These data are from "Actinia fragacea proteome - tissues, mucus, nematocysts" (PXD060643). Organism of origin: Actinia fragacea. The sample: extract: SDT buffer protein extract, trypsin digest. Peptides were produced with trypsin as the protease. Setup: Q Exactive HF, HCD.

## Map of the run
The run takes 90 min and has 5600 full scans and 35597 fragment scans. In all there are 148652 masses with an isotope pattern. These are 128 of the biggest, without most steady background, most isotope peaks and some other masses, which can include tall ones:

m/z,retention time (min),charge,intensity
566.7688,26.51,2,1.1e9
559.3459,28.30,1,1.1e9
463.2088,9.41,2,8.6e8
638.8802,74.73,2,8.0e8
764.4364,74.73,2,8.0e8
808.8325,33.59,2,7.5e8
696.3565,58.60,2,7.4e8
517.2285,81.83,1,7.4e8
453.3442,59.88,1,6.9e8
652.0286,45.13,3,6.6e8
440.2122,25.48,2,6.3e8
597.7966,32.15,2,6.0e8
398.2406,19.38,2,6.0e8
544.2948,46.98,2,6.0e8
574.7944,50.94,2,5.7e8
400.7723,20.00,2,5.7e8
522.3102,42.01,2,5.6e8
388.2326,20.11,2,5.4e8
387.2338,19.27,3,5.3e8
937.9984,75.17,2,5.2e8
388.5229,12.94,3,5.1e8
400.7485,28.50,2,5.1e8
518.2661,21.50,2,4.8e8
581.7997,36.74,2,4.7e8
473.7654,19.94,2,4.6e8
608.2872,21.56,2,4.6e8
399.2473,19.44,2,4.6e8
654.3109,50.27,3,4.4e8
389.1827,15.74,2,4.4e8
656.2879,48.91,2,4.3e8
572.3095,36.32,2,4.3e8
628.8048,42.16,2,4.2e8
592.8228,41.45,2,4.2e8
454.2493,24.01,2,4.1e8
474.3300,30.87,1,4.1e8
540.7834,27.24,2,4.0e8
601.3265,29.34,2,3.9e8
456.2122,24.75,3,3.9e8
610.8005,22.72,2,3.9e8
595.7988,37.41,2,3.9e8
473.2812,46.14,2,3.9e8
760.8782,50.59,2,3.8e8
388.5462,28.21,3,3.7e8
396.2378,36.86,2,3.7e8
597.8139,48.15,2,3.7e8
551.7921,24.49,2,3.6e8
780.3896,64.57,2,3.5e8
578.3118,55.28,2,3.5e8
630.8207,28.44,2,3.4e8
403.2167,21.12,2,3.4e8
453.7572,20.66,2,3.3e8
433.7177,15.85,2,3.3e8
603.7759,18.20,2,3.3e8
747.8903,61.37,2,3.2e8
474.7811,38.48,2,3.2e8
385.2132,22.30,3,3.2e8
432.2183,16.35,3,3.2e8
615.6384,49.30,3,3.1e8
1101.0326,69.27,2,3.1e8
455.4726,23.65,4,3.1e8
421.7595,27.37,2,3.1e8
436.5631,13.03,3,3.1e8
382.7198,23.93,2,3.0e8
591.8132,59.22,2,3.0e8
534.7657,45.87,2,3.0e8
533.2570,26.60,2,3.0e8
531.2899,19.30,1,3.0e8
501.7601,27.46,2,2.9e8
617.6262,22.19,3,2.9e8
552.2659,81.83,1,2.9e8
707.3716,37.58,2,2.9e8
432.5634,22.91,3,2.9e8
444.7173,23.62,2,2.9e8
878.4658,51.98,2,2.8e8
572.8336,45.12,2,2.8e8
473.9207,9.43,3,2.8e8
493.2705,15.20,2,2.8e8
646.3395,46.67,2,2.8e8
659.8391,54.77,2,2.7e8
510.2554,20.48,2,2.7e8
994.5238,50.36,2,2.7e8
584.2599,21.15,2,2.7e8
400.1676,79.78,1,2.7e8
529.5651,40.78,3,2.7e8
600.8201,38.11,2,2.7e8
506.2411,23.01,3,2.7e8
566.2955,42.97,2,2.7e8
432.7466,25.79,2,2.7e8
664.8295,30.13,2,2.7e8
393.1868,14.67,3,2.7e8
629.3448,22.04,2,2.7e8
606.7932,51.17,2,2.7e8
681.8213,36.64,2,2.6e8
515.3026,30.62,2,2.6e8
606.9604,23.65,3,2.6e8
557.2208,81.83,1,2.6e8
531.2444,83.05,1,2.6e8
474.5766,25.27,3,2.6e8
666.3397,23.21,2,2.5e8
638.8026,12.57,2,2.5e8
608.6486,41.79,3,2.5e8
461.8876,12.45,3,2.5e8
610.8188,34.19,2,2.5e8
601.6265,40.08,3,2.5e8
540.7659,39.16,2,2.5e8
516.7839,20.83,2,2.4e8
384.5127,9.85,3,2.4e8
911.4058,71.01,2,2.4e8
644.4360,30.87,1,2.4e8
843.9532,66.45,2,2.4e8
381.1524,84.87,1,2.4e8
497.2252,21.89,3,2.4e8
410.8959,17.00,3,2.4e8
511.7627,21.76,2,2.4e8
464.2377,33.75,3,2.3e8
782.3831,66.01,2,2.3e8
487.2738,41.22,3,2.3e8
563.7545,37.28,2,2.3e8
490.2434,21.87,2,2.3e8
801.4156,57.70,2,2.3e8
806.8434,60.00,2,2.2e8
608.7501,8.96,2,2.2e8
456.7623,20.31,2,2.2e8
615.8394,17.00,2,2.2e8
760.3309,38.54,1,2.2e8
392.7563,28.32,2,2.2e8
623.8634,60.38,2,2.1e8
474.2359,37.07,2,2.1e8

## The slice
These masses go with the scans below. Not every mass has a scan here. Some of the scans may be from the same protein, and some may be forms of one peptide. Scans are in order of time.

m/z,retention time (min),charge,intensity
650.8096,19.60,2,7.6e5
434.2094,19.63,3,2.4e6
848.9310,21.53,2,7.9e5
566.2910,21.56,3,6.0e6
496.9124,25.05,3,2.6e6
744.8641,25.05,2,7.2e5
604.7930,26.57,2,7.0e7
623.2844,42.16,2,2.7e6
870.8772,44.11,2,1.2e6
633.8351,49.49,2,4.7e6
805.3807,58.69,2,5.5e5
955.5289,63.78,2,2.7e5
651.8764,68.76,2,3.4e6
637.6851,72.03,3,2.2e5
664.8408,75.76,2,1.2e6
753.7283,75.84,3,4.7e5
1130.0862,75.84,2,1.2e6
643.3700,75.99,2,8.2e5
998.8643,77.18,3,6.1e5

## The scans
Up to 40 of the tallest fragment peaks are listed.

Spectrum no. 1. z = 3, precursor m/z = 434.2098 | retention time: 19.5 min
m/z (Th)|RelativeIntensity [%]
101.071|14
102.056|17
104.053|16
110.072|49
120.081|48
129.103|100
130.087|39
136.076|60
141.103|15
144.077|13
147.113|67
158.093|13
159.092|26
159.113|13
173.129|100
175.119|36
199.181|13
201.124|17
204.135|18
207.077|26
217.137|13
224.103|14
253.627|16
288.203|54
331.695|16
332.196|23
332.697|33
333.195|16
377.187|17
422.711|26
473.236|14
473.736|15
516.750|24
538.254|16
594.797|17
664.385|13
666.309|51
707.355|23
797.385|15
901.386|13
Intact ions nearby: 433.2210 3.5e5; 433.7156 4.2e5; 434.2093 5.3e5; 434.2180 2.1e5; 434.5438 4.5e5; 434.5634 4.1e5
Potential peptides:
1. NGPSTHC[Carbamidomethyl]ITWK (firm, 99%)
From: Threonine-rich protein-like (LOC116308484, A0A6P8J414, Actinia tenebrosa)
Annotation:
ion	m/z
y(1)-H2O	129.103
y(1)	147.113
imm(H)	110.072
y(1)-NH3	130.087
y(6)++	422.711
imm(W)	159.092
y(8)++	516.750
y(5)	707.355
y(9)+++	377.187
y(2)	333.195
y(7)++ M+1	473.736
y(7)++	473.236
a(2)	144.077

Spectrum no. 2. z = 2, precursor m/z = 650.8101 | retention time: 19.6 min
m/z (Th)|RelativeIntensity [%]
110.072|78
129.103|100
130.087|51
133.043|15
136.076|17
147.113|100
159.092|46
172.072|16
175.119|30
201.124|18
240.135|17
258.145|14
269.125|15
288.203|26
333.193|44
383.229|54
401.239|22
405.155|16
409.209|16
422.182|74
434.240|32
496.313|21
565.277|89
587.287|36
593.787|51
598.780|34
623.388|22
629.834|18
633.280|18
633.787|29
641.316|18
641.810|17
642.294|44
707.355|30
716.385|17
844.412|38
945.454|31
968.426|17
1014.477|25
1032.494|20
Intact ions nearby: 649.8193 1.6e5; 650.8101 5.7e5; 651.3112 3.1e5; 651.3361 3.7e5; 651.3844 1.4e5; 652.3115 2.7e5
The same neutral mass as scan 1, in a different charge state and at about the same time. Shared peaks include scan 1's y(1), y(2) and y(5).
Potential peptides:
1. NGPSTHC[Carbamidomethyl]ITWK (firm, 99%)
From: Threonine-rich protein-like (LOC116308484, A0A6P8J414, Actinia tenebrosa)
Annotation:
ion	m/z
y(1)-H2O	129.103
y(1)	147.113
y(9)++	565.277
imm(H)	110.072
y(1)-NH3	130.087
y(10)++	593.787
imm(W)	159.092
y(2)	333.193
p-NH3++	642.294
y(6)	844.412
y(3)	434.240
y(7)	945.454
y(5)	707.355
y(8)-H2O	1014.477
y(8)	1032.494
b(9)	968.426
p-H2O++	641.810
b(2)	172.072
imm(C(cam))	133.043
b(3)	269.125

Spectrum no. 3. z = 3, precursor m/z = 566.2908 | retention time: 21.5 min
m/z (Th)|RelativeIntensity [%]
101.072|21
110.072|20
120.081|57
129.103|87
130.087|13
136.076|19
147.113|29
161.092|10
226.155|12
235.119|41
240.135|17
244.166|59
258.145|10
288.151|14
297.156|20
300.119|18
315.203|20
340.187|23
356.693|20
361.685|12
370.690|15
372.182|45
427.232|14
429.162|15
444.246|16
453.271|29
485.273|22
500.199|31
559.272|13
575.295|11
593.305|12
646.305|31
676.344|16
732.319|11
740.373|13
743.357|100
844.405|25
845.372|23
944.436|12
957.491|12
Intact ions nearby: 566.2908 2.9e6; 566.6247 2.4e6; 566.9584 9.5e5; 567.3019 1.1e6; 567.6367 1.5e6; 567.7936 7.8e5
Potential peptides:
1. KEPHTFLTPSDEAPK (firm, 99%)
From: Rho GDP-dissociation inhibitor 3 (LOC116295375, A0A6P8HUR1, Actinia tenebrosa)
Annotation:
ion	m/z
y(7)	743.357
y(1)-H2O	129.103
y(2)	244.166
imm(F)	120.081
y(7)++	372.182
internal PH	235.119
y(6)	646.305
internal PSDEA	500.199
y(1)	147.113
y(8)	844.405
b(5)++	297.156
y(3)	315.203
imm(H)	110.072
internal PSD	300.119
b(2)-H2O	240.135
y(4)	444.246
internal PSDE	429.162
b(6)++	370.690
b(7)++	427.232
b(5)-H2O++	288.151
b(6)	740.373
y(5)	559.272
y(1)-NH3	130.087
y(9)	957.491
y(2)-H2O	226.155
b(6)-H2O++	361.685
b(5)	593.305
b(5)-H2O	575.295
b(2)	258.145

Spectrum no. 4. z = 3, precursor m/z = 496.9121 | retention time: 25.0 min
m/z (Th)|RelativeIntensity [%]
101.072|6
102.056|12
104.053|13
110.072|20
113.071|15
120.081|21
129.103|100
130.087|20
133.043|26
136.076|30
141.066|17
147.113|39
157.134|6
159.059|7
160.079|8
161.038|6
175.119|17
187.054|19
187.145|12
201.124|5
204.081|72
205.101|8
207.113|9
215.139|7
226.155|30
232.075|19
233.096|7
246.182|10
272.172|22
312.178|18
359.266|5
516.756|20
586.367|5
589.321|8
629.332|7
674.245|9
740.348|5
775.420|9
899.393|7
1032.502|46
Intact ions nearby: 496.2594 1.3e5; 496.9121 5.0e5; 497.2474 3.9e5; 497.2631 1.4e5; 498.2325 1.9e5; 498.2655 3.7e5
Potential peptides:
1. C[Carbamidomethyl]APKPC[Carbamidomethyl]SVDDIVK (firm, 99%)
From: Uncharacterized protein LOC116296163 isoform X1 (LOC116296163, A0A6P8I4Z4, Actinia tenebrosa)
Annotation:
ion	m/z
y(1)-H2O	129.103
a(2)	204.081
y(9)	1032.502
y(1)	147.113
a(1)	133.043
y(1)-NH3	130.087
y(9)++	516.756
b(2)	232.075
y(2)	246.182
y(7)	775.420
internal PC[Carbamidomethyl]SVDD	674.245
y(5)	589.321
y(11)++	629.332
y(3)	359.266

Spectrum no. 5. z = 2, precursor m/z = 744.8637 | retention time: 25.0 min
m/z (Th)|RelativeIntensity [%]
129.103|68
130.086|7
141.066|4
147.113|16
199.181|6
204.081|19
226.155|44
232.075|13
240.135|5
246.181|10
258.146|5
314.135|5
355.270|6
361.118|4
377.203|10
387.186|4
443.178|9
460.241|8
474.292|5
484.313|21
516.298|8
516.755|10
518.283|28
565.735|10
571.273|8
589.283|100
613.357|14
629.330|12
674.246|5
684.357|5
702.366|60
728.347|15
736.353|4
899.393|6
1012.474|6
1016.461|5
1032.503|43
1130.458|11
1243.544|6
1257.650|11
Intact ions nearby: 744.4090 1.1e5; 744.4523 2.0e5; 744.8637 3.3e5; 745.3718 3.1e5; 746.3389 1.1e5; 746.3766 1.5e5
Same neutral mass as scan 4, in a different charge state and at about the same time. The peaks in common include scan 4's b(2), y(1), y(2), y(9), y(9)++ and y(11)++.
Potential peptides:
1. C[Carbamidomethyl]APKPC[Carbamidomethyl]SVDDIVK (firm, 99%)
From: Uncharacterized protein LOC116296163 isoform X1 (LOC116296163, A0A6P8I4Z4, Actinia tenebrosa)
Annotation:
ion	m/z
y(1)-H2O	129.103
y(9)	1032.503
a(2)	204.081
y(1)	147.113
b(2)	232.075
y(11)++	629.330
b(10)	1130.458
y(11)	1257.650
y(9)++	516.755
b(10)++	565.735
y(2)	246.181
y(1)-NH3	130.086
b(11)	1243.544
y(4)	474.292
internal PC[Carbamidomethyl]SVDD	674.246
p-NH3++	736.353

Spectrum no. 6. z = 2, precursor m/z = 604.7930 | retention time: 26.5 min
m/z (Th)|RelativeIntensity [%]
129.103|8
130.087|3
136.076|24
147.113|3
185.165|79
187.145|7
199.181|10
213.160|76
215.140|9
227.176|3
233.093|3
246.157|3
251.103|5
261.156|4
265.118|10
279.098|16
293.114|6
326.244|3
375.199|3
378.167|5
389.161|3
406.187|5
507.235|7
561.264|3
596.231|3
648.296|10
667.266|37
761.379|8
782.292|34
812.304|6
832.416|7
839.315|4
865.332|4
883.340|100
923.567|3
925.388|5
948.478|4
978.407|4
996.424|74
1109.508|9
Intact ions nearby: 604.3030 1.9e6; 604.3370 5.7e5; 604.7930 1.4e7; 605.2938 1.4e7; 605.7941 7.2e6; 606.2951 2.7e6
Potential peptides: not identified

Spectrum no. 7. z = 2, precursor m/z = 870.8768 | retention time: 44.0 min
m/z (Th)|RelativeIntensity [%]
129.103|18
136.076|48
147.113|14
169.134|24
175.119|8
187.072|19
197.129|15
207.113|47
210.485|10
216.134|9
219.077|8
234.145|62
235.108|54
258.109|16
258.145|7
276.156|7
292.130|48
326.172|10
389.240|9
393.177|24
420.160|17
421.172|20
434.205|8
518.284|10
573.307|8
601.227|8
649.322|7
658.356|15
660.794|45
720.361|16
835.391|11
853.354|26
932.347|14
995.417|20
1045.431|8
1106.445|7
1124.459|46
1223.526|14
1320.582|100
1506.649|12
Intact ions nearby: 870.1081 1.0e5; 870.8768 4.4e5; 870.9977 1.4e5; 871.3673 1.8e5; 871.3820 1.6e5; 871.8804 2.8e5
Potential peptides:
1. YAGEPVEC[Carbamidomethyl]DAMELEK (firm, 99%)
From: Threonine-rich protein-like (LOC116308484, A0A6P8J414, Actinia tenebrosa)
Annotation:
ion	m/z
y(11)	1320.582
b(2)	235.108
b(3)	292.130
imm(Y)	136.076
a(2)	207.113
y(9)	1124.459
y(11)++	660.794
a(4)	393.177
internal PV-CO	169.134
b(4)	421.172
y(8)	995.417
internal GE	187.072
y(1)-H2O	129.103
internal AGE	258.109
y(6)	720.361
internal PV	197.129
y(10)	1223.526
y(1)	147.113
y(13)	1506.649
y(7)	835.391
y(4)	518.284
internal EPV	326.172
y(3)	389.240
internal PVEC[Carbamidomethyl]D	601.227
y(9)-H2O	1106.445
y(5)	649.322
y(2)-H2O	258.145
y(2)	276.156

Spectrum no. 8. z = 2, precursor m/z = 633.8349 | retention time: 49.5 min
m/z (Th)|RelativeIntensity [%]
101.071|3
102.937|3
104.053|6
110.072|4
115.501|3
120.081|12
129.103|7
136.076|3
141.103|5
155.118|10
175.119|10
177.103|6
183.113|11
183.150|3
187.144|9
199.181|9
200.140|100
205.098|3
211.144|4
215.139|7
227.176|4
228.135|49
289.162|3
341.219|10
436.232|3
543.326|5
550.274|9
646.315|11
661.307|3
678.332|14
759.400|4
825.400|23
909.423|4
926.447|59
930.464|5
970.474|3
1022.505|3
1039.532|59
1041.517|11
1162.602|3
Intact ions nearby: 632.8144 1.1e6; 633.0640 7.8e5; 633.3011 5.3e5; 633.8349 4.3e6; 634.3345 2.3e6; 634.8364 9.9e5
Potential peptides:
1. NIITFQNFNR (firm, 99%)
From: Threonine-rich protein-like (LOC116308484, A0A6P8J414, Actinia tenebrosa)
Annotation:
ion	m/z
a(2)	200.140
y(8)	1039.532
y(7)	926.447
b(2)	228.135
y(6)	825.400
y(5)	678.332
imm(F)	120.081
b(3)	341.219
y(1)	175.119
y(4)	550.274
internal IT-CO	187.144
internal II-CO	199.181
internal IT	215.139
y(7)-NH3	909.423
internal II	227.176
y(8)-NH3	1022.505
y(2)	289.162
imm(Q)	101.071
y(3)	436.232
y(5)-NH3	661.307

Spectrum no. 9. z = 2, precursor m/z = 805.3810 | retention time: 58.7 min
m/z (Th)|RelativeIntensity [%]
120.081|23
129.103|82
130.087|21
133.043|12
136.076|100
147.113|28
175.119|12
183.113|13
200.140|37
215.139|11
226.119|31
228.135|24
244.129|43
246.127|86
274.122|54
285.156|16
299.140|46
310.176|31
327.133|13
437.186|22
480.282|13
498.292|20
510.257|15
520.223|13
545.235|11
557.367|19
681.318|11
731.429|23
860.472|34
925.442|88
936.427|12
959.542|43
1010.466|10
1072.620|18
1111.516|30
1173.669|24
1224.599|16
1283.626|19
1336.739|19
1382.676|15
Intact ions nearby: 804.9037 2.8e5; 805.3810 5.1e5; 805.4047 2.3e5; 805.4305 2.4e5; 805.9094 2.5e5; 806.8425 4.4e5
Potential peptides:
1. YYGTSLPFGQDSFK (good, 90%)
From: Dipeptidyl peptidase 2-like (LOC116302681, A0A6P8ILP8, Actinia tenebrosa)
Annotation:
ion	m/z
imm(Y)	136.076
y(8)	925.442
y(1)-H2O	129.103
a(2)	299.140
y(1)	147.113
imm(F)	120.081
y(1)-NH3	130.087
y(12)	1283.626
b(2)	327.133
internal PFGQD	545.235
y(6)	681.318

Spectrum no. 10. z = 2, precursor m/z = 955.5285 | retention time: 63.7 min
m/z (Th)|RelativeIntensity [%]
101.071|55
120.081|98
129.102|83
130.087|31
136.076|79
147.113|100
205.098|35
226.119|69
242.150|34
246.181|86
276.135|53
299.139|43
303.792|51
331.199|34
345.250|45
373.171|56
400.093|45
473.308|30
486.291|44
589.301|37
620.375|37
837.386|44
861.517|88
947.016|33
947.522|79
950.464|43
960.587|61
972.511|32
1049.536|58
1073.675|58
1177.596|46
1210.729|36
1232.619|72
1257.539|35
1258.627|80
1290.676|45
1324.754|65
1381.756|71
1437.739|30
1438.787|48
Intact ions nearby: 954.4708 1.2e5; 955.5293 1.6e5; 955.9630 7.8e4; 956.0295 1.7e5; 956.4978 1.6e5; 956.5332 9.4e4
Potential peptides:
1. GSVEVNNHLVGALFQVVK (tentative, 50%)
2. GSVEVNNHLVGAIFQVVK (tentative, 50%)
The I/L forms fit the peaks equally well.
From: Uncharacterized protein LOC116296163 isoform X1 (LOC116296163, A0A6P8I4Z4, Actinia tenebrosa)
Annotation (top candidate):
ion	m/z
y(1)	147.113
imm(F)	120.081
y(8)	861.517
y(2)	246.181
y(1)-H2O	129.102
b(3)-H2O	226.119
y(9)	960.587
b(10)	1049.536
y(10)	1073.675
b(4)	373.171
imm(Q)	101.071
internal FQ	276.135
b(12)	1177.596
y(3)	345.250
b(13)	1290.676
b(8)	837.386
b(9)	950.464
y(5)	620.375
b(12)++	589.301
y(11)	1210.729
internal GAL	242.150
p-NH3++	947.016
y(1)-NH3	130.087
b(14)	1437.739
y(4)	473.308

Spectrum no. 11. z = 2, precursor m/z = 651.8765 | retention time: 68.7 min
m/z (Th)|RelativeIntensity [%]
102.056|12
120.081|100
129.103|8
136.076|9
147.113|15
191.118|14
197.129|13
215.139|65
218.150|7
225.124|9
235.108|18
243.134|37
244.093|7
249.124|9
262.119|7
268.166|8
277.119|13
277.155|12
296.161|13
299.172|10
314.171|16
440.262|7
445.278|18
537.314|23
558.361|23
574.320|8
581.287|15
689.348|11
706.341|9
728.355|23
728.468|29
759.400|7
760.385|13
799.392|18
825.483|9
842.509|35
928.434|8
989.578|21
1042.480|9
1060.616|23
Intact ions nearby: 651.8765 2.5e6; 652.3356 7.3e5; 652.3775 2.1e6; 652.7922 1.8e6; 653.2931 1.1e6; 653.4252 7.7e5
Potential peptides:
1. ELAFNGIINAIK (firm, 99%)
From: Uncharacterized protein LOC116296163 isoform X1 (LOC116296163, A0A6P8I4Z4, Actinia tenebrosa)
Annotation:
ion	m/z
imm(F)	120.081
a(2)	215.139
b(2)	243.134
y(8)	842.509
y(7)	728.468
y(5)	558.361
b(7)-NH3	728.355
y(10)	1060.616
y(9)	989.578
y(4)	445.278
b(3)	314.171
y(1)	147.113
b(3)-H2O	296.161
a(1)	102.056
internal INA	299.172
b(2)-H2O	225.124
y(8)-NH3	825.483
y(1)-H2O	129.103
internal FN	262.119

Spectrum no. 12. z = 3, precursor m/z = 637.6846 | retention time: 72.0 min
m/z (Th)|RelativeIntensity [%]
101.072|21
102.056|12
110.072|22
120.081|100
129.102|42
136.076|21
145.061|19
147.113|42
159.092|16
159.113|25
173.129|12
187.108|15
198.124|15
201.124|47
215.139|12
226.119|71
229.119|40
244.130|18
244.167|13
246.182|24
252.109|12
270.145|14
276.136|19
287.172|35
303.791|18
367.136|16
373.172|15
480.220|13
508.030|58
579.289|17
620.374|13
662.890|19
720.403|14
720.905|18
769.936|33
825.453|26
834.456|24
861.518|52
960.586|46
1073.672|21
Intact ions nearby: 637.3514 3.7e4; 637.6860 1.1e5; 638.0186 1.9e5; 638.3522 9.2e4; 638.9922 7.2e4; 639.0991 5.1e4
Potential peptides:
1. GSVEVN[Deamidated]NHLVGALFQVVK (tentative, 45%)
2. GSVEVN[Deamidated]NHLVGAIFQVVK (tentative, 45%)
The I/L forms fit the peaks equally well.
From: Uncharacterized protein LOC116296163 isoform X1 (LOC116296163, A0A6P8I4Z4, Actinia tenebrosa)
Annotation (top candidate):
ion	m/z
imm(F)	120.081
b(3)-H2O	226.119
y(8)	861.518
internal VE-CO	201.124
y(9)	960.586
y(1)	147.113
y(1)-H2O	129.102
internal VE	229.119
y(14)++	769.936
y(15)-H2O++	825.453
internal SV-CO	159.113
y(2)	246.182
y(15)++	834.456
imm(H)	110.072
imm(Q)	101.072
y(10)	1073.672
b(2)	145.061
y(12)++	662.890
internal FQ	276.136
b(3)	244.130
y(13)++ M+1	720.905
internal N[Deamidated]NH	367.136
b(4)	373.172
internal SV	187.108
y(13)++	720.403
y(5)	620.374
internal N[Deamidated]NHL	480.220
internal NH	252.109
imm(E)	102.056
y(3)++	173.129

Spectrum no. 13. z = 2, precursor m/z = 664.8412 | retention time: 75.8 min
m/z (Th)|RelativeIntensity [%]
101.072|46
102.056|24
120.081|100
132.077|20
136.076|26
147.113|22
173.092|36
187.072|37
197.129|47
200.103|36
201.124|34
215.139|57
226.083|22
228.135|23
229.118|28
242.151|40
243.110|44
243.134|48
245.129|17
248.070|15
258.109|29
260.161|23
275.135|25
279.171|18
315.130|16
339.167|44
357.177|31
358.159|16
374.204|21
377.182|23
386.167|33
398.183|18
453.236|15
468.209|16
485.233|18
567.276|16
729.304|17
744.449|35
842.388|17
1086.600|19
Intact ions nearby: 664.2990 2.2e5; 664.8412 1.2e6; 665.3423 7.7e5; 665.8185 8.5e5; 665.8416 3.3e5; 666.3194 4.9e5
Potential peptides: no confident match

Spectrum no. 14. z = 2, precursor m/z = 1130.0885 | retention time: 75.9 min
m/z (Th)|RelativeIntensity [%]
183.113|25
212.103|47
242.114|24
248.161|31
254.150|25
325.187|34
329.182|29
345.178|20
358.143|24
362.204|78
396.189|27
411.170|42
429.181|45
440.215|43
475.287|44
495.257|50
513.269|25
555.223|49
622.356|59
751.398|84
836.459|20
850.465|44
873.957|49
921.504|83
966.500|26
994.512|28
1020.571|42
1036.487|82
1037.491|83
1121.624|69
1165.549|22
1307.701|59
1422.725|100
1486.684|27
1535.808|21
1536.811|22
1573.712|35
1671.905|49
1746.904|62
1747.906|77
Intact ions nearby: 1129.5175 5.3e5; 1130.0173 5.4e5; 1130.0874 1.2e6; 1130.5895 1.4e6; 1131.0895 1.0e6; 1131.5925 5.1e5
Potential peptides:
1. VTAGPSPNIDWTVAVEFLNTK (firm, 99%)
From: Uncharacterized protein LOC116288380 (LOC116288380, A0A6P8H6A4, Actinia tenebrosa)
Annotation:
ion	m/z
y(12)	1422.725
y(6)	751.398
y(8)	921.504
y(3)	362.204
y(15) M+1	1747.906
y(10)	1121.624
y(15)	1746.904
y(11)	1307.701
y(5)	622.356
b(6)-H2O	495.257
y(15)++	873.957
internal PN	212.103
y(4)	475.287
y(7)	850.465
internal PNID	440.215
y(9)	1020.571
internal PNI	325.187
y(2)	248.161
b(4)	329.182
y(18)++	994.512
internal PSPN	396.189
b(6)	513.269
b(2)-H2O	183.113
b(3)-H2O	254.150
internal GPS	242.114
y(13) M+1	1536.811
y(13)	1535.808
y(3)-NH3	345.178

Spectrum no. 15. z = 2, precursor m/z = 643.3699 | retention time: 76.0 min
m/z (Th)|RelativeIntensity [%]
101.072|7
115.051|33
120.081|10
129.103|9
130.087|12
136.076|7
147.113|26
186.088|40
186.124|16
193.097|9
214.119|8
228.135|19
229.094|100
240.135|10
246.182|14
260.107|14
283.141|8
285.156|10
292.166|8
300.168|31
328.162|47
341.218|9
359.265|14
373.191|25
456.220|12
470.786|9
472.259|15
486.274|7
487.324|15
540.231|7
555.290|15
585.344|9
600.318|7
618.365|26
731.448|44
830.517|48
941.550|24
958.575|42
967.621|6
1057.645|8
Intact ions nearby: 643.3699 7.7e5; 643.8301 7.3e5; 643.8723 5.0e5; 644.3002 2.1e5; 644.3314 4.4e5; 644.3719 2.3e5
Potential peptides:
1. [Carbamyl]-ANVQVLMQIVK (good, 90%)
From: Uncharacterized protein LOC116288380 (LOC116288380, A0A6P8H6A4, Actinia tenebrosa)
Annotation:
ion	m/z
b(2)	229.094
y(7)	830.517
b(3)	328.162
y(6)	731.448
y(8)	958.575
b(1)	115.051
a(3)	300.168
y(5)	618.365
y(1)	147.113
internal LMQ	373.191
y(8)-NH3	941.550
internal VQ	228.135
internal NV-CO	186.124
b(5)	555.290
internal QVLM	472.259
y(4)	487.324
y(3)	359.265
y(2)	246.182
internal MQ	260.107
y(1)-NH3	130.087
b(4)	456.220
internal QVL	341.218
y(1)-H2O	129.103
internal NV	214.119
y(9)	1057.645
imm(Q)	101.072
internal LMQI	486.274

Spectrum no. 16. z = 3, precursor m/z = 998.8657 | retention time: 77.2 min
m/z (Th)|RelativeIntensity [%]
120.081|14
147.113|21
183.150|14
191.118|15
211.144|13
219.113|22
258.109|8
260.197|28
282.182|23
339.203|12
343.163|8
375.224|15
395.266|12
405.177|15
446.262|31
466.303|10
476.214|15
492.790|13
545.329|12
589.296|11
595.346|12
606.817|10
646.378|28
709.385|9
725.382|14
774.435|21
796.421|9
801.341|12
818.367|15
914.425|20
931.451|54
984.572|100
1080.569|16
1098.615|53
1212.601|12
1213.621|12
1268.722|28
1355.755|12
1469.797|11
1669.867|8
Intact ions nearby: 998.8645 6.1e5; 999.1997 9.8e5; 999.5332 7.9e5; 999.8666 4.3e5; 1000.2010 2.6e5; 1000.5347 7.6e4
Potential peptides:
1. AFADALDNIPLALAENSGLNPIQTVADIK (firm, 99%)
From: T-complex protein 1 subunit epsilon (LOC116295640, A0A6P8I3I3, Actinia tenebrosa)
Annotation:
ion	m/z
y(9)	984.572
b(9)	931.451
y(10)	1098.615
y(4)	446.262
y(6)	646.378
y(12)	1268.722
y(2)	260.197
internal PLA	282.182
b(2)	219.113
y(1)	147.113
y(7)	774.435
b(9)-NH3	914.425
b(5)	476.214
b(8)	818.367
y(3)	375.224
a(2)	191.118
b(4)	405.177
imm(F)	120.081
internal IP-CO	183.150
internal IP	211.144
y(9)++	492.790
internal IPLA	395.266
internal PIQ	339.203
y(5)	545.329
y(13)	1355.755
internal PLALAE	595.346
b(8)-NH3	801.341
b(6)	589.296
y(14)	1469.797
internal PLALA	466.303
internal LDN	343.163
y(16)	1669.867
internal ADA	258.109

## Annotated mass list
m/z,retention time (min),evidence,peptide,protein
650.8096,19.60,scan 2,NGPSTHC[Carbamidomethyl]ITWK,Threonine-rich protein-like (A0A6P8J414)
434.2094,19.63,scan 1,NGPSTHC[Carbamidomethyl]ITWK,Threonine-rich protein-like (A0A6P8J414)
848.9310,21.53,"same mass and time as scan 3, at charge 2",KEPHTFLTPSDEAPK,Rho GDP-dissociation inhibitor 3 (A0A6P8HUR1)
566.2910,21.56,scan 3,KEPHTFLTPSDEAPK,Rho GDP-dissociation inhibitor 3 (A0A6P8HUR1)
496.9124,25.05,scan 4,C[Carbamidomethyl]APKPC[Carbamidomethyl]SVDDIVK,Uncharacterized protein LOC116296163 isoform X1 (A0A6P8I4Z4)
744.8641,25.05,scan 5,C[Carbamidomethyl]APKPC[Carbamidomethyl]SVDDIVK,Uncharacterized protein LOC116296163 isoform X1 (A0A6P8I4Z4)
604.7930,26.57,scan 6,unknown,-
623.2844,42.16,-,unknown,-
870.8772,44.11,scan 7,YAGEPVEC[Carbamidomethyl]DAMELEK,Threonine-rich protein-like (A0A6P8J414)
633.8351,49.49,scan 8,NIITFQNFNR,Threonine-rich protein-like (A0A6P8J414)
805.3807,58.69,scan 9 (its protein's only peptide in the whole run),YYGTSLPFGQDSFK,Dipeptidyl peptidase 2-like (A0A6P8ILP8) (rests on one peptide)
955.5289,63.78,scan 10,GSVEVNNHLVGALFQVVK (I or L uncertain),Uncharacterized protein LOC116296163 isoform X1 (A0A6P8I4Z4)
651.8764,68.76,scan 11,ELAFNGIINAIK,Uncharacterized protein LOC116296163 isoform X1 (A0A6P8I4Z4)
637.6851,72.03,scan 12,GSVEVN[Deamidated]NHLVGALFQVVK (I or L uncertain),Uncharacterized protein LOC116296163 isoform X1 (A0A6P8I4Z4)
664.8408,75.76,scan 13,unknown,-
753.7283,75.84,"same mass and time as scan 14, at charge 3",VTAGPSPNIDWTVAVEFLNTK,Uncharacterized protein LOC116288380 (A0A6P8H6A4)
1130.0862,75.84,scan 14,VTAGPSPNIDWTVAVEFLNTK,Uncharacterized protein LOC116288380 (A0A6P8H6A4)
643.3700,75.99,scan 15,[Carbamyl]-ANVQVLMQIVK,Uncharacterized protein LOC116288380 (A0A6P8H6A4)
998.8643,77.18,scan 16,AFADALDNIPLALAENSGLNPIQTVADIK,T-complex protein 1 subunit epsilon (A0A6P8I3I3)

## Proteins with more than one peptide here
- Scans 1, 2, 7 and 8: 3 peptides of Threonine-rich protein-like (LOC116308484, A0A6P8J414, Actinia tenebrosa). These scans cover residues 30-44 and 119-139 of its 391 residues.
- Scans 4, 5, 10, 11 and 12: 3 peptides of Uncharacterized protein LOC116296163 isoform X1 (LOC116296163, A0A6P8I4Z4, Actinia tenebrosa). These scans cover residues 283-295, 304-321 and 478-489 of its 894 residues.
- Scans 14 and 15: 2 peptides of Uncharacterized protein LOC116288380 (LOC116288380, A0A6P8H6A4, Actinia tenebrosa). These scans cover residues 127-147 and 173-183 of its 295 residues.